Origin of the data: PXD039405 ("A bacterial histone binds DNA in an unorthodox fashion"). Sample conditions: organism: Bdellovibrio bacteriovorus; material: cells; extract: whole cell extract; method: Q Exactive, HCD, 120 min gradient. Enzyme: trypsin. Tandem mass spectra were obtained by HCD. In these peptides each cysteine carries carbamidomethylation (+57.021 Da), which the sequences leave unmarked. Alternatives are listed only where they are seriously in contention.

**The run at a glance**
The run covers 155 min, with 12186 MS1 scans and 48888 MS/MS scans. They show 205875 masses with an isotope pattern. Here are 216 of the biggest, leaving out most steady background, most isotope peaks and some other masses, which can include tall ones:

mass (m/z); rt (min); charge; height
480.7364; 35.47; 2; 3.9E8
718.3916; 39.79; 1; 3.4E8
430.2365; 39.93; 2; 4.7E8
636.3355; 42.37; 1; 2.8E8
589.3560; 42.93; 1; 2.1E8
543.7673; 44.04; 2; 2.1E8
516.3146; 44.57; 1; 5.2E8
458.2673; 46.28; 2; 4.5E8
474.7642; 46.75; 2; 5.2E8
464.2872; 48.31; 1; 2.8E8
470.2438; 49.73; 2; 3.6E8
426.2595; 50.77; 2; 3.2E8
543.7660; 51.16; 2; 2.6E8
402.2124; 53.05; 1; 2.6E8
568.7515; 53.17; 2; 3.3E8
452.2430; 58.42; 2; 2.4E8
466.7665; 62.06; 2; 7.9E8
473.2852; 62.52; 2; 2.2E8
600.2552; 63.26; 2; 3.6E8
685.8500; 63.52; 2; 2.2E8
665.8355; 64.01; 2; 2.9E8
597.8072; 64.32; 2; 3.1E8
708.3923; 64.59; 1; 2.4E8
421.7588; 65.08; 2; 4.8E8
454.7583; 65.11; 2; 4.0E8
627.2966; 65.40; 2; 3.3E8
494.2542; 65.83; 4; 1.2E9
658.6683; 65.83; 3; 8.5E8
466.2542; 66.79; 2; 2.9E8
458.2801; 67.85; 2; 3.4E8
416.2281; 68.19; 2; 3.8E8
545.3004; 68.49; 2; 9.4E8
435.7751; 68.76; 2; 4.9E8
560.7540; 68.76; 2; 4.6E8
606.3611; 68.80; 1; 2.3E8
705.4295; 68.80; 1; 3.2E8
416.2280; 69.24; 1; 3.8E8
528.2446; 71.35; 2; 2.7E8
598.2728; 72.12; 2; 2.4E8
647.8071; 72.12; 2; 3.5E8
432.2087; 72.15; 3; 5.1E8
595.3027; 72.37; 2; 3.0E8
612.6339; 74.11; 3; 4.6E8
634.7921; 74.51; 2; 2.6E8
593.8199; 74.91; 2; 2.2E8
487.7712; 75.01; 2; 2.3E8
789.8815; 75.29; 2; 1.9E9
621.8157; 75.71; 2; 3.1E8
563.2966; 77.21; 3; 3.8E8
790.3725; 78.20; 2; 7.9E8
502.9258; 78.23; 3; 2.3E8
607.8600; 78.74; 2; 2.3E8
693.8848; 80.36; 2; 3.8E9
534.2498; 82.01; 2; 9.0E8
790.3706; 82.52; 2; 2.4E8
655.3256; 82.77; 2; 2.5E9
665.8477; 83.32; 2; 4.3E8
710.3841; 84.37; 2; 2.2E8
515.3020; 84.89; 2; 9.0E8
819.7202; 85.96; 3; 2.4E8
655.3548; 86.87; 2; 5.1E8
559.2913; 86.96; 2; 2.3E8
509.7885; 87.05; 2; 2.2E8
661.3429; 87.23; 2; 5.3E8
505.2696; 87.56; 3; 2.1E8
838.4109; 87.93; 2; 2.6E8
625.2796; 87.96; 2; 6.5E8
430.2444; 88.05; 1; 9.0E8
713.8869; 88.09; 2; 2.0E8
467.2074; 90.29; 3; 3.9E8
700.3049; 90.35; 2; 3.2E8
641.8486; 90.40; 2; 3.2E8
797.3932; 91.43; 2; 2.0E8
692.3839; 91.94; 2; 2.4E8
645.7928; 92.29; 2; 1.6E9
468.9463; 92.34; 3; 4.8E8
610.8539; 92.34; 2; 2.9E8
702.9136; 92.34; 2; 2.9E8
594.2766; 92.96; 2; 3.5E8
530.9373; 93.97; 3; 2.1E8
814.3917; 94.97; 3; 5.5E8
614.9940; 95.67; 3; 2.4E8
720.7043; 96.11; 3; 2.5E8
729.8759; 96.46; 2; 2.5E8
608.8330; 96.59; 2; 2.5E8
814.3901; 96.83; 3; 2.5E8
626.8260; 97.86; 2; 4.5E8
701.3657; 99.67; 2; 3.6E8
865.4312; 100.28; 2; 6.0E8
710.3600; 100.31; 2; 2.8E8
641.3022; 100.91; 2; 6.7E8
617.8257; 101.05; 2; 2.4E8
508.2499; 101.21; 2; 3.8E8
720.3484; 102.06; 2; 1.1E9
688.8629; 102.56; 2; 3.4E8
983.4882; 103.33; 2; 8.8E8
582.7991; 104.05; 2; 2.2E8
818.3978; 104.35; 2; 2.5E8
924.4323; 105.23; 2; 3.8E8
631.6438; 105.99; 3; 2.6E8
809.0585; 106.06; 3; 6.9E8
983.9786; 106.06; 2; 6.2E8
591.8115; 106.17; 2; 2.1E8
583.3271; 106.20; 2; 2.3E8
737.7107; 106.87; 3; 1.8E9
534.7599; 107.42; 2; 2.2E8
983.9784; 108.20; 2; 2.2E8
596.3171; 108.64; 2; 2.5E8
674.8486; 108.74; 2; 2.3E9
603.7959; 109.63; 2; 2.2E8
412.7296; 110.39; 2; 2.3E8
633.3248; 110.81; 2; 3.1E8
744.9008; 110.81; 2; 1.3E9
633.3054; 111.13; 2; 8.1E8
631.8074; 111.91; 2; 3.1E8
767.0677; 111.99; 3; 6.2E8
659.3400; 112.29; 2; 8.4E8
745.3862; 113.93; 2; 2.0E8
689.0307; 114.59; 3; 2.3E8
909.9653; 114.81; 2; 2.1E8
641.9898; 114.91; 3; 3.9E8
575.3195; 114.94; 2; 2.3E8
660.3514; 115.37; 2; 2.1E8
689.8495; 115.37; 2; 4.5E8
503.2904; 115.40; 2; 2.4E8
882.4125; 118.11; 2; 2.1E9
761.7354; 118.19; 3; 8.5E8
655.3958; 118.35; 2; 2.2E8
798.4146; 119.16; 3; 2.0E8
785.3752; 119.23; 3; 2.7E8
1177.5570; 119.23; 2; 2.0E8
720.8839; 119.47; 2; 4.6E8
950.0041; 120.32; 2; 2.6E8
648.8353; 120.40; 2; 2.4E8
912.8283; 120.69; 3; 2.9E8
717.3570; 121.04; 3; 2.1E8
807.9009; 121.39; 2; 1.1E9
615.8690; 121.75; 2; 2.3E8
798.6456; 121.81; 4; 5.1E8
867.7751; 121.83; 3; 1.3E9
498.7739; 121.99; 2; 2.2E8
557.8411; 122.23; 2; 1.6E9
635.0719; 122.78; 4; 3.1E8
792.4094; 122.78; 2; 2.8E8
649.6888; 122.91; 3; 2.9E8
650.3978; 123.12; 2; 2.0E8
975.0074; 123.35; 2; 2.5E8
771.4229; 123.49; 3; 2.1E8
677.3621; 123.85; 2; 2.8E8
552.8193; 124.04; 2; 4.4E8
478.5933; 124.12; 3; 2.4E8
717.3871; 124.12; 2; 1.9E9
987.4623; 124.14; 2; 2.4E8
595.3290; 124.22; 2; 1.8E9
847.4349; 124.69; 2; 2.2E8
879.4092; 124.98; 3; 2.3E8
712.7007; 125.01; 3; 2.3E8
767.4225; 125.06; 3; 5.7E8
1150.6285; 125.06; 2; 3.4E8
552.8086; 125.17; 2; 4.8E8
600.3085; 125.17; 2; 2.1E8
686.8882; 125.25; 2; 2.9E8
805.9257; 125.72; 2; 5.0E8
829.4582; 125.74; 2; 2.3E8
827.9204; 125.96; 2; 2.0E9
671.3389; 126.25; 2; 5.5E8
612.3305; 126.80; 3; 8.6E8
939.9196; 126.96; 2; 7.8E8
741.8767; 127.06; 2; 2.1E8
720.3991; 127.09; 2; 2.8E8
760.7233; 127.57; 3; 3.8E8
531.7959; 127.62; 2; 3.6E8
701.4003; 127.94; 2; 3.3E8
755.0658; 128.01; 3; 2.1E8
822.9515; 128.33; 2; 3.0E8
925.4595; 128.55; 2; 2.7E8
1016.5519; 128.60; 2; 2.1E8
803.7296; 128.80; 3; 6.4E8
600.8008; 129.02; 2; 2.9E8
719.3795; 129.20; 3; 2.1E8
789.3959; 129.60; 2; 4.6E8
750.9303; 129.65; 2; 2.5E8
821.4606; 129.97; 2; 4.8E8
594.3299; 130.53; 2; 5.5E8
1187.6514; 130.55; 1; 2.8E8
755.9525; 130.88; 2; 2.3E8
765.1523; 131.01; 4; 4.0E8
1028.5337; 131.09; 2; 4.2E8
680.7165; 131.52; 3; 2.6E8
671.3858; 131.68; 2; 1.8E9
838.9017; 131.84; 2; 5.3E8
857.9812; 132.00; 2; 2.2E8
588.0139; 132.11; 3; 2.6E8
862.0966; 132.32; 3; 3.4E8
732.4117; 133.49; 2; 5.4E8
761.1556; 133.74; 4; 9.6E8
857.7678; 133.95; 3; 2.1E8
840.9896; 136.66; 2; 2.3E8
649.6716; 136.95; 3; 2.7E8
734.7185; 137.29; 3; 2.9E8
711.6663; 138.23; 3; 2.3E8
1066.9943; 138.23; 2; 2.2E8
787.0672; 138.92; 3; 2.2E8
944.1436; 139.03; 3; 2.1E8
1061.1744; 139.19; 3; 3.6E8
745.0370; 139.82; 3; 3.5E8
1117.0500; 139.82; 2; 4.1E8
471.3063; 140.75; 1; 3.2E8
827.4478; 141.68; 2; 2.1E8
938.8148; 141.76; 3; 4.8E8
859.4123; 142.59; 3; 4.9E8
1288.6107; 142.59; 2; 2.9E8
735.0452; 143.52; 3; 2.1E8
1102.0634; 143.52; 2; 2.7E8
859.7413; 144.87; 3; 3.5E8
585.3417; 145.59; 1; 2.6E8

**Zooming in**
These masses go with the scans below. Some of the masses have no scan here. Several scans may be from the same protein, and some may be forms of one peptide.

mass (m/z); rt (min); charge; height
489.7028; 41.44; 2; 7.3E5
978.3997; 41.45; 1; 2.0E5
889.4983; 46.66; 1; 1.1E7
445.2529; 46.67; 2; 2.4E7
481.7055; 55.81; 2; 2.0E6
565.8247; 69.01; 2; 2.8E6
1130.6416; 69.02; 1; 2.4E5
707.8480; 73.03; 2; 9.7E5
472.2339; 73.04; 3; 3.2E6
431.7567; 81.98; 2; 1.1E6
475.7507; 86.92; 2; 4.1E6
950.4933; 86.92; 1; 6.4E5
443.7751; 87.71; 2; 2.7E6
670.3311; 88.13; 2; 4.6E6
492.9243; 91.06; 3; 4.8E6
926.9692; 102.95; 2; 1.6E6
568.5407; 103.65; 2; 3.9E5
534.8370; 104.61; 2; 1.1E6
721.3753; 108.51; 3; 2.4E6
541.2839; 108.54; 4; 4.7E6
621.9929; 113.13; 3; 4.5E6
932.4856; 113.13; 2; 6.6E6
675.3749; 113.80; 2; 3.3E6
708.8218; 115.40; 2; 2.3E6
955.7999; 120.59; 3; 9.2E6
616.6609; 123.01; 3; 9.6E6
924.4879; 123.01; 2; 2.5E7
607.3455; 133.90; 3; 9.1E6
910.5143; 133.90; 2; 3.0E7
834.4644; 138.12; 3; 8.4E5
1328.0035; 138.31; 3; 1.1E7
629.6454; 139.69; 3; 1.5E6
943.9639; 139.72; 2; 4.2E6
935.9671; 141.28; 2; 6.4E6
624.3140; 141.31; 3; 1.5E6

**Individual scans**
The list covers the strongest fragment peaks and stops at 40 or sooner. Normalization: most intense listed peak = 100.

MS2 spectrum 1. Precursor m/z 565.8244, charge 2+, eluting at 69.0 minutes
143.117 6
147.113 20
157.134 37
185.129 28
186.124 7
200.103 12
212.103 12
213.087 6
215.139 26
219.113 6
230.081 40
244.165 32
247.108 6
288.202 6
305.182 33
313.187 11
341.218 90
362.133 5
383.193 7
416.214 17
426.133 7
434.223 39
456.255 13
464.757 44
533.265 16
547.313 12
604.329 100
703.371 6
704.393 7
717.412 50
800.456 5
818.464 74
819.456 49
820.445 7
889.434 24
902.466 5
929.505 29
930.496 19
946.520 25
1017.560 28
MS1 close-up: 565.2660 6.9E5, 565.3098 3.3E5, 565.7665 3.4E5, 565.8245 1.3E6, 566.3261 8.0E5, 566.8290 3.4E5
Annotated peaks:
147.113	y1+
305.182	y3+
434.223	y4+
547.313	y5+
604.329	y6+
717.412	y7+
818.464	y8+
946.520	y9+
1017.560	y10+
185.129	b2+
313.187	b3+
416.214	y4-H2O+
800.456	y8-H2O+
464.757	y9-H2O++
157.134	a2+
200.103	int AQ
215.139	int TL
Best candidate: LAQTLGIEGTK, secure, 99%
From: arsenite-transporting ATPase (Bd3762, Q6MH03)

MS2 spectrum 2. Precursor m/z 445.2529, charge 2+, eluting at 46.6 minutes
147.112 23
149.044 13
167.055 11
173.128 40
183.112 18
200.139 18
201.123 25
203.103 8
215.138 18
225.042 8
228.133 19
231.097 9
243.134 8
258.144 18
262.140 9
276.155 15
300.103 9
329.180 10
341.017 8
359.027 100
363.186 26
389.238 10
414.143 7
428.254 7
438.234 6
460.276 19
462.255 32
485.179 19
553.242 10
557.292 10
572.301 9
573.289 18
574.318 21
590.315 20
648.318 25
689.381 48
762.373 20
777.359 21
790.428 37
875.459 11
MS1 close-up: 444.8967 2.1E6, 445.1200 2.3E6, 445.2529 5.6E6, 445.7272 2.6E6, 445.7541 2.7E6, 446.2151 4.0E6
Annotated peaks:
147.112	y1+
262.140	y2+
363.186	y3+
462.255	y4+
590.315	y5+
689.381	y6+
790.428	y7+
201.123	b2+
428.254	b4+
572.301	y5-H2O+
573.289	y5-NH3+
183.112	b2-H2O+
173.128	a2+
200.139	int VQ-CO
228.133	int VQ
329.180	int TVQ
Best candidate: VTVQVTDK, secure, 99%
From: MaoC family protein (maoC, Q6MPS9)

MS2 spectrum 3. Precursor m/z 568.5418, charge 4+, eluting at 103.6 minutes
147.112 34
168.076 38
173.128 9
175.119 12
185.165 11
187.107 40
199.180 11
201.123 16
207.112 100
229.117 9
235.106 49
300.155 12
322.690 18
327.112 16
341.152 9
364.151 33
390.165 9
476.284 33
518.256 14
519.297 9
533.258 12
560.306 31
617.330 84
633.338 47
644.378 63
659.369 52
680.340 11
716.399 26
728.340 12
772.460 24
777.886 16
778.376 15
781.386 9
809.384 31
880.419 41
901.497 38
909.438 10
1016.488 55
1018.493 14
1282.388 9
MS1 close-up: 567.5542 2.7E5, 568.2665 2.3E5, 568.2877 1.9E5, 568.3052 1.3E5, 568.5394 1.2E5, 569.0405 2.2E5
Annotated peaks: no assignments
Best candidate: no peptide assigned

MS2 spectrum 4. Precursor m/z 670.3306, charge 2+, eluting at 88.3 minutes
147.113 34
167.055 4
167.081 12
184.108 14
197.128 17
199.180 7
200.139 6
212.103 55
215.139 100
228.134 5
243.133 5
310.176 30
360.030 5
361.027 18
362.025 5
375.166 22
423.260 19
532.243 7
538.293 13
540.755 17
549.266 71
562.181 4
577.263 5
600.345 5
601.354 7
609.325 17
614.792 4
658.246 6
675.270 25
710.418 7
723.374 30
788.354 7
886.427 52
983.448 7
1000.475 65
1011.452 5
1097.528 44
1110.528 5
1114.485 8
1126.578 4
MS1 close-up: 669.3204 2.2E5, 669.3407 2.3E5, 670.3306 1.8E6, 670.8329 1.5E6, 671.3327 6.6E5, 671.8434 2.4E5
Annotated peaks:
147.113	y1+
310.176	y2+
423.260	y3+
538.293	y4+
609.325	y5+
723.374	y6+
886.427	y7+
1000.475	y8+
1097.528	y9+
549.266	y9++
243.133	b2+
983.448	y8-NH3+
540.755	y9-NH3++
215.139	a2+
184.108	int PN-CO
212.103	int PN
375.166	int PNY
675.270	int PNYNAD
Best candidate: EIPNYNADLYK, secure, 99%
From: PtrB protein (ptrB, Q6MII2)

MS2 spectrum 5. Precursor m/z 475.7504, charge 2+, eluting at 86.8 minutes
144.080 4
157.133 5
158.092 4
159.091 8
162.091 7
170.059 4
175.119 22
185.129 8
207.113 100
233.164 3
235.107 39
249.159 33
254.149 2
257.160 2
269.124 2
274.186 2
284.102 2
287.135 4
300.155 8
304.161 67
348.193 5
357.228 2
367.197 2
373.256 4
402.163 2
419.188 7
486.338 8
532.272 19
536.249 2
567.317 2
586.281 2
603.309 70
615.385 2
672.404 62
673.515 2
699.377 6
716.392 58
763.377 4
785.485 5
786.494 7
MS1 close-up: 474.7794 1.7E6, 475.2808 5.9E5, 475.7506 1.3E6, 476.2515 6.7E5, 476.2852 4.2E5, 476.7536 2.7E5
Annotated peaks:
175.119	y1+
304.161	y2+
419.188	y3+
532.272	y4+
603.309	y5+
716.392	y6+
235.107	b2+
348.193	b3+
158.092	y1-NH3+
287.135	y2-NH3+
402.163	y3-NH3+
586.281	y5-NH3+
207.113	a2+
157.133	int IA-CO
185.129	int IA
300.155	int ALD
Best candidate: SFIALDER, secure, 99%
From: PtrB protein (ptrB, Q6MII2)

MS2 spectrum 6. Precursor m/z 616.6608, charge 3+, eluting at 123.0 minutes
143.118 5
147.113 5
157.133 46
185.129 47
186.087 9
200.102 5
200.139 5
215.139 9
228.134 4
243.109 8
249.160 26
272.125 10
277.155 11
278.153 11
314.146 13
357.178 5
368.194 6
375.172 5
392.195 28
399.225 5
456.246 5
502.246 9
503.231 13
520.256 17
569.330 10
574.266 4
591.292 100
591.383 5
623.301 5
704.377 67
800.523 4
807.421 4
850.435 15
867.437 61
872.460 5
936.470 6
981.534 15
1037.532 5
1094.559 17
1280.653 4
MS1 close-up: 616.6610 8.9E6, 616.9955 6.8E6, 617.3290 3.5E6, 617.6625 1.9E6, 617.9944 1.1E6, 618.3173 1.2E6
Annotated peaks:
147.113	y1+
278.153	y2+
392.195	y3+
520.256	y4+
591.292	y5+
704.377	y6+
867.437	y7+
1094.559	y10+
185.129	b2+
399.225	b4+
456.246	b5+
569.330	b6+
981.534	b11+
375.172	y3-NH3+
502.246	y4-H2O+
503.231	y4-NH3+
574.266	y5-NH3+
850.435	b10-H2O+
157.133	a2+
186.087	int GQ
200.102	int AQ
228.134	int GIG
243.109	int QN
249.160	int IY-CO
272.125	int VDG
277.155	int IY
314.146	int AQN
Best candidate: ALVDGIGQGGIYLAQNMK, secure, 99%
From: MaoC family protein (maoC, Q6MPS9)

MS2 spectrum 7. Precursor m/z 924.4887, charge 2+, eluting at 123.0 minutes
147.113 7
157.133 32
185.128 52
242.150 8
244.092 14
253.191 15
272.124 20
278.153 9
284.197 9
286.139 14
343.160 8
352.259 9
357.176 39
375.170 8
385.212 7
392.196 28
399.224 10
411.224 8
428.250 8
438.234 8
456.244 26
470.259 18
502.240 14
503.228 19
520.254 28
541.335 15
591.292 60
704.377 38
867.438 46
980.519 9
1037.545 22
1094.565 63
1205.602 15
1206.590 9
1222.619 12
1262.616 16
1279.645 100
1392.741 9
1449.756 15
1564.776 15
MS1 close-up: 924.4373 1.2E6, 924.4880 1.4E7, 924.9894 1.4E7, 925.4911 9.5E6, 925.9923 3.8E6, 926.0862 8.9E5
The same neutral mass as scan 6, in a different charge state and at about the same time. Recurring here: scan 6's y1+, y2+, y3+, y4+, y5+, y6+, y7+ and y10+.
Annotated peaks:
147.113	y1+
278.153	y2+
392.196	y3+
520.254	y4+
591.292	y5+
704.377	y6+
867.438	y7+
980.519	y8+
1037.545	y9+
1094.565	y10+
1222.619	y11+
1279.645	y12+
1392.741	y13+
1449.756	y14+
1564.776	y15+
185.128	b2+
284.197	b3+
399.224	b4+
456.244	b5+
375.170	y3-NH3+
503.228	y4-NH3+
1205.602	y11-NH3+
1262.616	y12-NH3+
438.234	b5-H2O+
157.133	a2+
428.250	a5+
272.124	int VDG
286.139	int DGI
343.160	int DGIG
Best candidate: ALVDGIGQGGIYLAQNMK, secure, 99%
From: MaoC family protein (maoC, Q6MPS9)

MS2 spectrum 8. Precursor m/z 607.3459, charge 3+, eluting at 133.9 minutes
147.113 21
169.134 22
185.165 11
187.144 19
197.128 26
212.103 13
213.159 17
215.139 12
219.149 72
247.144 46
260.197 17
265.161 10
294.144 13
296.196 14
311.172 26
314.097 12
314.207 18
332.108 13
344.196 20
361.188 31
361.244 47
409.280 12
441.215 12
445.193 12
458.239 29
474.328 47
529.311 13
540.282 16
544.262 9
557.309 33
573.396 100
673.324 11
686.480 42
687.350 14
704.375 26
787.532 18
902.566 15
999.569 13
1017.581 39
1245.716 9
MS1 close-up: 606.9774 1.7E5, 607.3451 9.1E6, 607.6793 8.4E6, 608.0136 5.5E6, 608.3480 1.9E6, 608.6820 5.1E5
Annotated peaks:
147.113	y1+
260.197	y2+
361.244	y3+
474.328	y4+
573.396	y5+
686.480	y6+
787.532	y7+
1017.581	y9+
247.144	b2+
361.188	b3+
458.239	b4+
557.309	b5+
704.375	b6+
999.569	y9-H2O+
1245.716	y11-H2O+
441.215	b4-NH3+
540.282	b5-NH3+
687.350	b6-NH3+
219.149	a2+
529.311	a5+
169.134	int PV-CO
185.165	int IV-CO
187.144	int TI-CO
197.128	int PV
212.103	int NP
213.159	int IV
215.139	int TI
296.196	int TIV-H2O
311.172	int VNP
314.097	int DDT-H2O
314.207	int TIV
332.108	int DDT
344.196	int PVF
445.193	int DDTI
Best candidate: FVNPVFVDDTIVITIK, secure, 99%
From: MaoC family protein (maoC, Q6MPS9)

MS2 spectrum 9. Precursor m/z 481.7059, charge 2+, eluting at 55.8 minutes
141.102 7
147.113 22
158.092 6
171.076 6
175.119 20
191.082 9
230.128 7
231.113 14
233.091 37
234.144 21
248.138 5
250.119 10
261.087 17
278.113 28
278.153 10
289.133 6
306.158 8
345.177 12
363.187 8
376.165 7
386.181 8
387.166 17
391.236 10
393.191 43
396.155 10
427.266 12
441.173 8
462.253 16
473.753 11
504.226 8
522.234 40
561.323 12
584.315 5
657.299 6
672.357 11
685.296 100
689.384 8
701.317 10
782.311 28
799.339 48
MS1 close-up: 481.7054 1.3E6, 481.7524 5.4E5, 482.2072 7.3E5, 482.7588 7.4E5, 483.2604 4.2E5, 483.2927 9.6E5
Annotated peaks:
175.119	y1+
306.158	y2+
393.191	y3+
522.234	y4+
685.296	y5+
799.339	y6+
278.113	b2+
441.173	b3+
158.092	y1-NH3+
289.133	y2-NH3+
376.165	y3-NH3+
504.226	y4-H2O+
782.311	y6-NH3+
261.087	b2-NH3+
250.119	a2+
Best candidate: YNYESMR, secure, 99%
From: PtrB protein (ptrB, Q6MII2)

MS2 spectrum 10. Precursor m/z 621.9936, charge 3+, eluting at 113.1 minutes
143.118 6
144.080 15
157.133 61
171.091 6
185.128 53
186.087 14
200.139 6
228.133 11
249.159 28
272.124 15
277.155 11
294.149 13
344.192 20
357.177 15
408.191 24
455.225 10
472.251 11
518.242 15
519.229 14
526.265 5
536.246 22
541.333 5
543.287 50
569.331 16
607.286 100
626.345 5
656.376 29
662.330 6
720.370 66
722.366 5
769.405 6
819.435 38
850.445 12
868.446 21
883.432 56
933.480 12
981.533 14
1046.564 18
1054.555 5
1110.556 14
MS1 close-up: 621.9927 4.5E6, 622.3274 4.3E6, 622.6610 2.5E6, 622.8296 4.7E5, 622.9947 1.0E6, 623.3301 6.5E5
Compared with scan 7, the neutral mass is about 16.00 Da heavier. The peaks in common include scan 7's b2+. Moved by the same mass: scan 7's y2+ to 294.149, y3+ to 408.191, y4+ to 536.246, y5+ to 607.286, y6+ to 720.370.
Annotated peaks:
294.149	y2+
408.191	y3+
536.246	y4+
607.286	y5+
720.370	y6+
883.432	y7+
1110.556	y10+
185.128	b2+
569.331	b6+
626.345	b7+
868.446	b10+
981.533	b11+
344.192	y3-CH4SO+
472.251	y4-CH4SO+
518.242	y4-H2O+
519.229	y4-NH3+
543.287	y5-CH4SO+
656.376	y6-CH4SO+
819.435	y7-CH4SO+
1046.564	y10-CH4SO+
850.445	b10-H2O+
157.133	a2+
541.333	a6+
186.087	int GQ
228.133	int GIG
249.159	int IY-CO
272.124	int VDG
277.155	int IY
Best candidate: ALVDGIGQGGIYLAQNM[Oxidation]K, secure, 99%
From: MaoC family protein (maoC, Q6MPS9)

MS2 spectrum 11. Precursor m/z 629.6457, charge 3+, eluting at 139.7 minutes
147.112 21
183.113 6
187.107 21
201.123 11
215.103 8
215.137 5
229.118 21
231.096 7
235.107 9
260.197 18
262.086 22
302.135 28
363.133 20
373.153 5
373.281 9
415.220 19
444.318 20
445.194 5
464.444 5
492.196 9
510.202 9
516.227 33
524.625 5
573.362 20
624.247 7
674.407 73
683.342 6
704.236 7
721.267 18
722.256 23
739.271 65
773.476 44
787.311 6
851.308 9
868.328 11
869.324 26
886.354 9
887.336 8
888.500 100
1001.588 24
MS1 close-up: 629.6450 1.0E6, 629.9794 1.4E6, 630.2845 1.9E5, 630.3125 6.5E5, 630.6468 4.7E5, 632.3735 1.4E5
Annotated peaks:
147.112	y1+
260.197	y2+
373.281	y3+
444.318	y4+
573.362	y5+
674.407	y6+
773.476	y7+
888.500	y8+
1001.588	y9+
262.086	b2+
363.133	b3+
510.202	b4+
624.247	b5+
739.271	b6+
492.196	b4-H2O+
721.267	b6-H2O+
868.328	b7-H2O+
869.324	b7-NH3+
183.113	int VT-H2O
187.107	int DV-CO
201.123	int VT
215.103	int DV
229.118	int ID
231.096	int TE
302.135	int TEA
415.220	int TEAL
445.194	int DVTE
Best candidate: M[Oxidation]NTFNDFIDVTEALIK, secure, 99%
From: PtrB protein (ptrB, Q6MII2)

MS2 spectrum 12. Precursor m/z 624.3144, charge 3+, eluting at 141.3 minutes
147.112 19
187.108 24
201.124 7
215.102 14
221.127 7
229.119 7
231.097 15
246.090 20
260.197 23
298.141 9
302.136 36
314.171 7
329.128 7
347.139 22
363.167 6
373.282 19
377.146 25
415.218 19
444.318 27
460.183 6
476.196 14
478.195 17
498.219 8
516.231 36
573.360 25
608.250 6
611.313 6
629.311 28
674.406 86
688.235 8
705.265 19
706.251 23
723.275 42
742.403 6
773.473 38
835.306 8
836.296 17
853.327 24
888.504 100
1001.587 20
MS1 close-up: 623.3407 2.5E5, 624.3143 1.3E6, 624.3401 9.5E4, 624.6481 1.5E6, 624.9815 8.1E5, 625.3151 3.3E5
Compared with scan 11, the neutral mass is about 15.99 Da lighter. The peaks in common include that scan's y2+, y3+, y4+, y5+, y6+, y7+, y8+ and y9+. Moved by the same mass: that scan's b2+ to 246.090, b3+ to 347.139, b5+ to 608.250, b6+ to 723.275.
Annotated peaks:
147.112	y1+
260.197	y2+
373.282	y3+
444.318	y4+
573.360	y5+
674.406	y6+
773.473	y7+
888.504	y8+
1001.587	y9+
246.090	b2+
347.139	b3+
608.250	b5+
723.275	b6+
329.128	b3-H2O+
476.196	b4-H2O+
705.265	b6-H2O+
706.251	b6-NH3+
187.108	int DV-CO
201.124	int VT
215.102	int DV
229.119	int ID
231.097	int TE
302.136	int TEA
314.171	int EAL
363.167	int NTF
377.146	int FND
415.218	int TEAL
478.195	int TFND
Best candidate: MNTFNDFIDVTEALIK, secure, 99%
From: PtrB protein (ptrB, Q6MII2)

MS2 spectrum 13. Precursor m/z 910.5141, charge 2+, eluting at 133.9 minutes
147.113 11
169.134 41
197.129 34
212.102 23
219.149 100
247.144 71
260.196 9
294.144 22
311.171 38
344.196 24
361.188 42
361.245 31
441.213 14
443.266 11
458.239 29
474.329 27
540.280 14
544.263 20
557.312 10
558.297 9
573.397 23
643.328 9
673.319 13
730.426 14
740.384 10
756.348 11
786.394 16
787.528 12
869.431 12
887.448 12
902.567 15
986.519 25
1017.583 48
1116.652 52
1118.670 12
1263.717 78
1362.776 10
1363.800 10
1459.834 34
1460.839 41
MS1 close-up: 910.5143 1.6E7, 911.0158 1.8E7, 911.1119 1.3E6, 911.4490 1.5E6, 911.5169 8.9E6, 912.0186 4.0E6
The same neutral mass as scan 8, in a different charge state and at about the same time. Recurring here: that scan's b5+, y1+, y2+, y3+, y4+, y5+, y7+ and y9+.
Annotated peaks:
147.113	y1+
260.196	y2+
361.245	y3+
474.329	y4+
573.397	y5+
787.528	y7+
1017.583	y9+
1116.652	y10+
1263.717	y11+
1362.776	y12+
1459.834	y13+
730.426	y13++
247.144	b2+
361.188	b3+
458.239	b4+
557.312	b5+
443.266	y8-NH3++
441.213	b4-NH3+
540.280	b5-NH3+
219.149	a2+
169.134	int PV-CO
197.129	int PV
212.102	int NP
311.171	int VNP
344.196	int PVF
673.319	int PVFVDD
1460.839	y13+ iso1
Best candidate: FVNPVFVDDTIVITIK, secure, 99%
From: MaoC family protein (maoC, Q6MPS9)

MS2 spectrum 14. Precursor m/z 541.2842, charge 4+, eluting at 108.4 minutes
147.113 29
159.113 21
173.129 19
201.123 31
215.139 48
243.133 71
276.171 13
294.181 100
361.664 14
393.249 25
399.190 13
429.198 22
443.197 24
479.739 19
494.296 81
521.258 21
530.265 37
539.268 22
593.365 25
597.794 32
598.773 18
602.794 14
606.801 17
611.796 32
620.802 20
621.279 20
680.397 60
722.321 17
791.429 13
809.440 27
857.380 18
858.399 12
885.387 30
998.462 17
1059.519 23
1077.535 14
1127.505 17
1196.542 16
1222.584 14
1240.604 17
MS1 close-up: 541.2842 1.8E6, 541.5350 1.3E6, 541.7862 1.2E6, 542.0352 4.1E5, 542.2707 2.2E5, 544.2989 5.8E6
Annotated peaks:
147.113	y1+
294.181	y2+
393.249	y3+
494.296	y4+
593.365	y5+
680.397	y6+
809.440	y7+
243.133	b2+
1077.535	b9+
539.268	b9++
1240.604	b10+
620.802	b10++
276.171	y2-H2O+
791.429	y7-H2O+
479.739	b8-H2O++
1059.519	b9-H2O+
530.265	b9-H2O++
1222.584	b10-H2O+
611.796	b10-H2O++
215.139	a2+
173.129	int VT-CO
201.123	int VT
722.321	int PHRDDT
Best candidate: ELIPHRDDTYLESVTVFK, secure, 99%
From: PtrB protein (ptrB, Q6MII2)

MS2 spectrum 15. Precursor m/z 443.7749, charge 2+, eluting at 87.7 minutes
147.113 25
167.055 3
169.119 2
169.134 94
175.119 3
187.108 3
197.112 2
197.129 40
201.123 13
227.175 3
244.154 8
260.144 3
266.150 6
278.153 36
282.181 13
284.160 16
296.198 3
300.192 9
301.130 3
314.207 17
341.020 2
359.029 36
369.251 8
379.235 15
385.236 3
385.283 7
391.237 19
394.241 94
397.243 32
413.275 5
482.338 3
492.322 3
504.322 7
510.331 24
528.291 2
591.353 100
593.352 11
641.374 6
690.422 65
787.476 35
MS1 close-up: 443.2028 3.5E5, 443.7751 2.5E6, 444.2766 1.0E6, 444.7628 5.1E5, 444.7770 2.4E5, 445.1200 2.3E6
Annotated peaks:
147.113	y1+
278.153	y2+
391.237	y3+
504.322	y4+
591.353	y5+
690.422	y6+
787.476	y7+
394.241	y7++
197.129	b2+
296.198	b3+
260.144	y2-H2O+
244.154	y4-NH3++
385.236	y7-H2O++
169.134	a2+
187.108	int VS
201.123	int SL
227.175	int LI
266.150	int PVS-H2O
282.181	int VSL-H2O
284.160	int PVS
300.192	int VSL
314.207	int SLI
397.243	int PVSL
413.275	int VSLI
510.331	int PVSLI
Best candidate: VPVSLIMK, secure, 99%
From: PtrB protein (ptrB, Q6MII2)

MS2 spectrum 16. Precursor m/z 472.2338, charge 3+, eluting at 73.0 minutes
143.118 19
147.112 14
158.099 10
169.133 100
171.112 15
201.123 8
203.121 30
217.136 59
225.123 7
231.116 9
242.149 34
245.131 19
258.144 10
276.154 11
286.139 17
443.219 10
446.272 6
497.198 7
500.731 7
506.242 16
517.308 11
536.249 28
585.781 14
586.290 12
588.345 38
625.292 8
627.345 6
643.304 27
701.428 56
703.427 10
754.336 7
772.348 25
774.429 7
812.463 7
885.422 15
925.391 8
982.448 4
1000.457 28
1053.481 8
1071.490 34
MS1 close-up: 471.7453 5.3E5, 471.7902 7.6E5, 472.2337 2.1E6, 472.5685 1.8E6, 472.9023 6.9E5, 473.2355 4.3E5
Annotated peaks:
147.112	y1+
276.154	y2+
506.242	y4+
643.304	y5+
772.348	y6+
885.422	y7+
443.219	y7++
1000.457	y8+
500.731	y8++
1071.490	y9+
536.249	y9++
585.781	y10++
245.131	b2+
258.144	y2-H2O+
625.292	y5-H2O+
754.336	y6-H2O+
982.448	y8-H2O+
1053.481	y9-H2O+
217.136	a2+
143.118	int VA-CO
171.112	int VA
203.121	int MV-CO
231.116	int MV
286.139	int VAD
497.198	int EHTE
Best candidate: LMVADLEHTEEK, secure, 99%
From: PtrB protein (ptrB, Q6MII2)

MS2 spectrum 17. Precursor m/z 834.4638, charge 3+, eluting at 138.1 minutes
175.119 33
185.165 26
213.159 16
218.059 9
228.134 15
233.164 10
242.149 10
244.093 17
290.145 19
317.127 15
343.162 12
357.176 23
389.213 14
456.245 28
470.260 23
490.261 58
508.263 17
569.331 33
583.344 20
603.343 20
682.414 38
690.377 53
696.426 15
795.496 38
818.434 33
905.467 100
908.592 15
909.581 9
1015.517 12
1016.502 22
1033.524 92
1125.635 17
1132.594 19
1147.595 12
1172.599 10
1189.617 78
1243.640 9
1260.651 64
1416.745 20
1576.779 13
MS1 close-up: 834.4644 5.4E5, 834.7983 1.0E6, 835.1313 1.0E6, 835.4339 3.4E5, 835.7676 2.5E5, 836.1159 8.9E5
Annotated peaks:
175.119	y1+
290.145	y2+
389.213	y3+
490.261	y4+
603.343	y5+
690.377	y6+
818.434	y7+
905.467	y8+
1033.524	y9+
1132.594	y10+
1189.617	y11+
1260.651	y12+
1416.745	y14+
1576.779	y15+
213.159	b2+
1015.517	y9-H2O+
1016.502	y9-NH3+
508.263	y9-H2O++
1172.599	y11-NH3+
185.165	a2+
218.059	int CG
228.134	int VQ
317.127	int CGV
Best candidate: VLDSAILVLCGVAGVQSQSITVDR at M+1, probable, 90%
From: Elongation factor G (fusA, Q8F983, Leptospira interrogans)

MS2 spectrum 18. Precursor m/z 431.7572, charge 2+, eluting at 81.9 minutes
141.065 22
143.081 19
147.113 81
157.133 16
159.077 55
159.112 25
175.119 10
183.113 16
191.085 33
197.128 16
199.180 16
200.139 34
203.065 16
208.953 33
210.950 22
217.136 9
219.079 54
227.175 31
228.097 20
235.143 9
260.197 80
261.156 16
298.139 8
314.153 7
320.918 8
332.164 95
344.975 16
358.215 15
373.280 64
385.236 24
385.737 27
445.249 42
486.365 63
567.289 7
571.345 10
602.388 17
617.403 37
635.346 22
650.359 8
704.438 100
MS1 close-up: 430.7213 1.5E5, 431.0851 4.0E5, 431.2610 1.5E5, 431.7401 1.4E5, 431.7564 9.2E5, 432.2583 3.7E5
Annotated peaks:
147.113	y1+
260.197	y2+
373.280	y3+
486.365	y4+
617.403	y5+
704.438	y6+
159.077	b2+
141.065	b2-H2O+
228.097	b3-H2O+
191.085	int SM-CO
199.180	int IL-CO
219.079	int SM
227.175	int IL
314.153	int SMI-H2O
332.164	int SMI
358.215	int MIL
445.249	int SMIL
Best candidate: GTSMILLK, secure, 99%
From: PtrB protein (ptrB, Q6MII2)

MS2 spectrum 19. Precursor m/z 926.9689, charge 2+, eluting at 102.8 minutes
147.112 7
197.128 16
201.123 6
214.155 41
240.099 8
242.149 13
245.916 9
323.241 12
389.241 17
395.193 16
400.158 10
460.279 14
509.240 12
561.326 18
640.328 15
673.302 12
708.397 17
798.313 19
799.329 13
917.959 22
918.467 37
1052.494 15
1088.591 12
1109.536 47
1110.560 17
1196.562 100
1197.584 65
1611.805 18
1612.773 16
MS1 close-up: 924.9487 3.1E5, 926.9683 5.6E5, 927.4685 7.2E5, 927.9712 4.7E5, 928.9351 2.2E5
Annotated peaks:
147.112	y1+
389.241	y3+
460.279	y4+
561.326	y5+
708.397	y6+
1109.536	y10+
1196.562	y11+
1611.805	y15+
242.149	b2+
640.328	b6-NH3+
214.155	a2+
917.959	precursor-H2O++
918.467	precursor-NH3++
201.123	int LS
Best candidate: QLSTNLSGSQEFTALEK, secure, 99%
From: arsenite-transporting ATPase (Bd3762, Q6MH03)

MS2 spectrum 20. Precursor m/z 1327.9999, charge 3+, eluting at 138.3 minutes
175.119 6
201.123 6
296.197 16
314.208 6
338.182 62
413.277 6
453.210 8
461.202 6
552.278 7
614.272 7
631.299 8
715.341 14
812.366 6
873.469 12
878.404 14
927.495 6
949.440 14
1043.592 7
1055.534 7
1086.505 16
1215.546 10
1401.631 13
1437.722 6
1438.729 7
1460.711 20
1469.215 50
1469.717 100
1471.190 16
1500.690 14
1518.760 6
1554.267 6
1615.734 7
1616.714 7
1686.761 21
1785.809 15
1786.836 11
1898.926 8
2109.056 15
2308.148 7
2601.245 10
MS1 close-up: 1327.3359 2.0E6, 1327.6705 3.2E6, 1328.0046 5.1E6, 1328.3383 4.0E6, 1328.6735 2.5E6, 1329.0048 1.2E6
Annotated peaks: no assignments
Best candidate: not identified

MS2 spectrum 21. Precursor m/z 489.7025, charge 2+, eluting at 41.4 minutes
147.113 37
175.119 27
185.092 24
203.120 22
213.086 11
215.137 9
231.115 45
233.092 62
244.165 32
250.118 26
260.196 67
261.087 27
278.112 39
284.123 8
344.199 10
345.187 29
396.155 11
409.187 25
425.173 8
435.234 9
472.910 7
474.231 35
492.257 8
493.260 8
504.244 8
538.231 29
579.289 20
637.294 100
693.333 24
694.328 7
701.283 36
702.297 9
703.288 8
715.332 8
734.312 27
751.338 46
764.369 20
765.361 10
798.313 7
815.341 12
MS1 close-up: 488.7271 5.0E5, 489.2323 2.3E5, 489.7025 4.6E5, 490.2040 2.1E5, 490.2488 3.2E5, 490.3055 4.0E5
Relative to scan 9, this peptide measures about 15.99 Da heavier. Shared peaks include that scan's b2+ and y1+. Moved by the same mass: scan 9's y3+ to 409.187, y4+ to 538.231, y5+ to 701.283, y6+ to 815.341.
Annotated peaks:
175.119	y1+
409.187	y3+
538.231	y4+
701.283	y5+
815.341	y6+
278.112	b2+
345.187	y3-CH4SO+
474.231	y4-CH4SO+
637.294	y5-CH4SO+
751.338	y6-CH4SO+
798.313	y6-NH3+
261.087	b2-NH3+
250.118	a2+
Best candidate: YNYESM[Oxidation]R, secure, 99%
From: PtrB protein (ptrB, Q6MII2)

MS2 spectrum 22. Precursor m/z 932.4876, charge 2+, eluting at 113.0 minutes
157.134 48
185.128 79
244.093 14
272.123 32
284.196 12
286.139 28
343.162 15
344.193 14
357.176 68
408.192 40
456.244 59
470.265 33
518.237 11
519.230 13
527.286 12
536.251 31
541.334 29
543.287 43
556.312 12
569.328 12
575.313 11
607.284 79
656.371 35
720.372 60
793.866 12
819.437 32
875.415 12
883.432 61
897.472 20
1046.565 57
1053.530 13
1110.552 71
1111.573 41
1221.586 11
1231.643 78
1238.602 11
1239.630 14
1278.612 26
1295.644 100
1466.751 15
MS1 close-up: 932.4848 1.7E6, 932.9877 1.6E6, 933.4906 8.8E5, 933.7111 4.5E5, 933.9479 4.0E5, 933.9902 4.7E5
The same neutral mass as scan 10, at another charge and at about the same time. The peaks in common include that scan's b2+, b6+, y3+, y4+, y5+, y6+, y7+ and y10+.
Annotated peaks:
408.192	y3+
536.251	y4+
607.284	y5+
720.372	y6+
883.432	y7+
1053.530	y9+
1110.552	y10+
1238.602	y11+
1295.644	y12+
185.128	b2+
284.196	b3+
456.244	b5+
569.328	b6+
344.193	y3-CH4SO+
518.237	y4-H2O+
519.230	y4-NH3+
543.287	y5-CH4SO+
656.371	y6-CH4SO+
819.437	y7-CH4SO+
1046.565	y10-CH4SO+
1221.586	y11-NH3+
1231.643	y12-CH4SO+
1278.612	y12-NH3+
157.134	a2+
541.334	a6+
272.123	int VDG
286.139	int DGI
343.162	int DGIG
Best candidate: ALVDGIGQGGIYLAQNM[Oxidation]K, secure, 99%
From: MaoC family protein (maoC, Q6MPS9)

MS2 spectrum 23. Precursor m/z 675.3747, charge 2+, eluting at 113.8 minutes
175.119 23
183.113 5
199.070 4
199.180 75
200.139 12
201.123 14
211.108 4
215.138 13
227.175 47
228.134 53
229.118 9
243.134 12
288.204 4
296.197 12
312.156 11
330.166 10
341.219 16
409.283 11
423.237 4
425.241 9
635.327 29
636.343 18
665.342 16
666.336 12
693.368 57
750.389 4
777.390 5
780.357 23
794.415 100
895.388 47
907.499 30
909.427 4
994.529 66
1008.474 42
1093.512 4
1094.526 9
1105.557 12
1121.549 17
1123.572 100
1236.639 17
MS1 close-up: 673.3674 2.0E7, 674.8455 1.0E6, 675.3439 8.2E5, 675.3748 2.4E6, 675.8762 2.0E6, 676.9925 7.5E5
Annotated peaks:
175.119	y1+
288.204	y2+
636.343	y5+
693.368	y6+
794.415	y7+
907.499	y8+
994.529	y9+
1123.572	y10+
227.175	b2+
777.390	y7-NH3+
1105.557	y10-H2O+
425.241	b4-H2O+
199.180	a2+
183.113	int SL-H2O
201.123	int SL
215.138	int LT
243.134	int LE
312.156	int LES-H2O
330.166	int LES
Best candidate: ILESLTGSNFIR, secure, 99%
From: arsenite-transporting ATPase (Bd3762, Q6MH03)

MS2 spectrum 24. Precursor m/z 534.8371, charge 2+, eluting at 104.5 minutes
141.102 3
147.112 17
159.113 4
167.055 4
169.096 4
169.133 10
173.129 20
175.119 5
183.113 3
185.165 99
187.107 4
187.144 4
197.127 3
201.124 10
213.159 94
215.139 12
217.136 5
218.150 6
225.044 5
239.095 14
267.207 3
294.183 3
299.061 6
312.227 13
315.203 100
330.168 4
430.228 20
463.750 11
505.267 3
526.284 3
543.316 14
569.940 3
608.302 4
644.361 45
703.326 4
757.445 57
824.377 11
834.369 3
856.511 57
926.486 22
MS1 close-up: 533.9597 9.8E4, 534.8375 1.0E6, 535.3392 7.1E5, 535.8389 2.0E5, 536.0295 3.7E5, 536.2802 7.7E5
Annotated peaks:
147.112	y1+
218.150	y2+
315.203	y3+
430.228	y4+
543.316	y5+
644.361	y6+
757.445	y7+
856.511	y8+
213.159	b2+
312.227	b3+
201.124	y2-NH3+
526.284	y5-NH3+
185.165	a2+
141.102	int PA-CO
169.096	int PA
187.144	int LT-CO
197.127	int LT-H2O
215.139	int LT
330.168	int TID
Best candidate: VLVLTIDPAK, secure, 99%
From: arsenite-transporting ATPase (Bd3762, Q6MH03)

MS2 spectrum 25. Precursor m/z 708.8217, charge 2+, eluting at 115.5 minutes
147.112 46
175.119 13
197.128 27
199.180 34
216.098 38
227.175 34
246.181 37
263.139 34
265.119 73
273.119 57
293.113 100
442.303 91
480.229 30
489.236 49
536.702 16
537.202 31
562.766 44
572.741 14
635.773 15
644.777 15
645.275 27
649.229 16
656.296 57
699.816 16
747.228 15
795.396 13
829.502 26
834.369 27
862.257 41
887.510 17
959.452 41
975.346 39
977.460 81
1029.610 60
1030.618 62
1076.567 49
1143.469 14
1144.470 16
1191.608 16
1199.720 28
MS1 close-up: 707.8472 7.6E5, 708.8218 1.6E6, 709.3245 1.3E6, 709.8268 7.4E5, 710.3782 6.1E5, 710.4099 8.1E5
Annotated peaks: no assignments
Best candidate: no reliable match

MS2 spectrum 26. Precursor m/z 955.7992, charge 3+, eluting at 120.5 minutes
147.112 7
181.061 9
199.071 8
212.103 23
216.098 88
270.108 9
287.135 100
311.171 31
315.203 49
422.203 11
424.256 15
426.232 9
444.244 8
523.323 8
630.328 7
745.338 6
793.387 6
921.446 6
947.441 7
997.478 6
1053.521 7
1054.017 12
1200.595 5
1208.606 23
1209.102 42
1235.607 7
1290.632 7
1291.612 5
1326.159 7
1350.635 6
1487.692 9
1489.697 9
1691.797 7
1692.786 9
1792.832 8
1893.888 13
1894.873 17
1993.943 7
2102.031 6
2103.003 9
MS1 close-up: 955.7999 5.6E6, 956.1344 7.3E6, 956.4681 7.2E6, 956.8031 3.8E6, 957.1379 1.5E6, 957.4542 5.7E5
Annotated peaks:
147.112	y1+
315.203	y3+
444.244	y4+
630.328	y5+
793.387	y6+
921.446	y7+
1235.607	y10+
1350.635	y11+
1487.692	y12+
1691.797	y14+
1792.832	y15+
1893.888	y16+
947.441	y16++
1053.521	y18++
1208.606	y21++
216.098	b2+
287.135	b3+
426.232	y4-H2O+
199.071	b2-NH3+
270.108	b3-NH3+
212.103	int PN
311.171	int PNV
424.256	int PNVL
523.323	int PNVLV
1054.017	y18++ iso1
1209.102	y21++ iso1
1692.786	y14+ iso1
Best candidate: SQAYPNVLVTTGFHDSQVQYWEPAK, secure, 99%
From: PtrB protein (ptrB, Q6MII2)

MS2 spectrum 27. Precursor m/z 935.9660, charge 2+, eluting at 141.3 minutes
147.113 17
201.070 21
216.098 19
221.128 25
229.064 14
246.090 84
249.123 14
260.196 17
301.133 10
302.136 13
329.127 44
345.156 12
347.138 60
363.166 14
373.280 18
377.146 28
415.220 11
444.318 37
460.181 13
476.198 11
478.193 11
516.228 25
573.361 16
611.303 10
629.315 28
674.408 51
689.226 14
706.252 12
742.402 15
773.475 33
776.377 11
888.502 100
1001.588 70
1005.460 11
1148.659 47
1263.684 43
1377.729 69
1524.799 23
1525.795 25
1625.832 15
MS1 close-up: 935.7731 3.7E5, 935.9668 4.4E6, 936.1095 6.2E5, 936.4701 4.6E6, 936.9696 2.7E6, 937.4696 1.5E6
Same neutral mass as scan 12, in a different charge state and at about the same time. Shared peaks include that scan's y2+, y3+, y4+, y5+, y6+, y7+, y8+ and y9+.
Annotated peaks:
147.113	y1+
260.196	y2+
373.280	y3+
444.318	y4+
573.361	y5+
674.408	y6+
773.475	y7+
888.502	y8+
1001.588	y9+
1148.659	y10+
1263.684	y11+
1377.729	y12+
1524.799	y13+
1625.832	y14+
246.090	b2+
347.138	b3+
229.064	b2-NH3+
329.127	b3-H2O+
476.198	b4-H2O+
706.252	b6-NH3+
216.098	int NT
221.128	int TF-CO
249.123	int TF
302.136	int TEA
345.156	int NTF-H2O
363.166	int NTF
377.146	int FND
415.220	int TEAL
478.193	int TFND
1525.795	y13+ iso1
Best candidate: MNTFNDFIDVTEALIK, secure, 99%
From: PtrB protein (ptrB, Q6MII2)

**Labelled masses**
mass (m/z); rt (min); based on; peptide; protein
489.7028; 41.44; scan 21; YNYESM[Oxidation]R; ptrB
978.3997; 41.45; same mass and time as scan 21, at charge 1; YNYESM[Oxidation]R; ptrB
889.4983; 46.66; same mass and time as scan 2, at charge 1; VTVQVTDK; maoC
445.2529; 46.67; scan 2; VTVQVTDK; maoC
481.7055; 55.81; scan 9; YNYESMR; ptrB
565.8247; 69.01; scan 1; LAQTLGIEGTK; arsenite-transporting ATPase (Q6MH03)
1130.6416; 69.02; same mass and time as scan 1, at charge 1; LAQTLGIEGTK; arsenite-transporting ATPase (Q6MH03)
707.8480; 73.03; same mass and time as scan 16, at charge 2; LMVADLEHTEEK; ptrB
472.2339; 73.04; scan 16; LMVADLEHTEEK; ptrB
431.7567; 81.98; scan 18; GTSMILLK; ptrB
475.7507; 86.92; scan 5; SFIALDER; ptrB
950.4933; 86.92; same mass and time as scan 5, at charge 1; SFIALDER; ptrB
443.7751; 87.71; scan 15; VPVSLIMK; ptrB
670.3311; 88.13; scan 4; EIPNYNADLYK; ptrB
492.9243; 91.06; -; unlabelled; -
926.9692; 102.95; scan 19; QLSTNLSGSQEFTALEK; arsenite-transporting ATPase (Q6MH03)
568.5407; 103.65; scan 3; unlabelled; -
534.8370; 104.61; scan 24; VLVLTIDPAK; arsenite-transporting ATPase (Q6MH03)
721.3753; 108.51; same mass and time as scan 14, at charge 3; ELIPHRDDTYLESVTVFK; ptrB
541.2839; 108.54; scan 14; ELIPHRDDTYLESVTVFK; ptrB
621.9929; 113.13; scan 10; ALVDGIGQGGIYLAQNM[Oxidation]K; maoC
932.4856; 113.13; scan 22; ALVDGIGQGGIYLAQNM[Oxidation]K; maoC
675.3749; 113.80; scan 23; ILESLTGSNFIR; arsenite-transporting ATPase (Q6MH03)
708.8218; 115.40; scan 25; unlabelled; -
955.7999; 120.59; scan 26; SQAYPNVLVTTGFHDSQVQYWEPAK; ptrB
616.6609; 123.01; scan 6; ALVDGIGQGGIYLAQNMK; maoC
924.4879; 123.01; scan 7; ALVDGIGQGGIYLAQNMK; maoC
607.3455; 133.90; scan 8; FVNPVFVDDTIVITIK; maoC
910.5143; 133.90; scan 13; FVNPVFVDDTIVITIK; maoC
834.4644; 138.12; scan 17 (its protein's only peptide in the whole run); VLDSAILVLCGVAGVQSQSITVDR at M+1; fusA (rests on one peptide)
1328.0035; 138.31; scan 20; unlabelled; -
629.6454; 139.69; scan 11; M[Oxidation]NTFNDFIDVTEALIK; ptrB
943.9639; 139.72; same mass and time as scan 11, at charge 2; M[Oxidation]NTFNDFIDVTEALIK; ptrB
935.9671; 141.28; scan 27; MNTFNDFIDVTEALIK; ptrB
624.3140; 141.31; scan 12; MNTFNDFIDVTEALIK; ptrB

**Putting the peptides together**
- Scans 1, 19, 23 and 24: 4 peptides of arsenite-transporting ATPase (Bd3762, Q6MH03). These scans cover residues 38-47, 49-59, 109-125 and 195-206 of its 357 residues.
- Scans 2, 6, 7, 8, 10, 13 and 22: 3 peptides of MaoC family protein (maoC, Q6MPS9). These scans cover residues 13-20 and 64-97 of its 139 residues.
- Scans 4, 5, 9, 11, 12, 14, 15, 16, 18, 21, 26 and 27: 9 peptides of PtrB protein (ptrB, Q6MII2). These scans cover residues 310-321, 325-350, 394-400, 422-432, 446-453, 519-534, 620-644 and 655-662 of its 697 residues.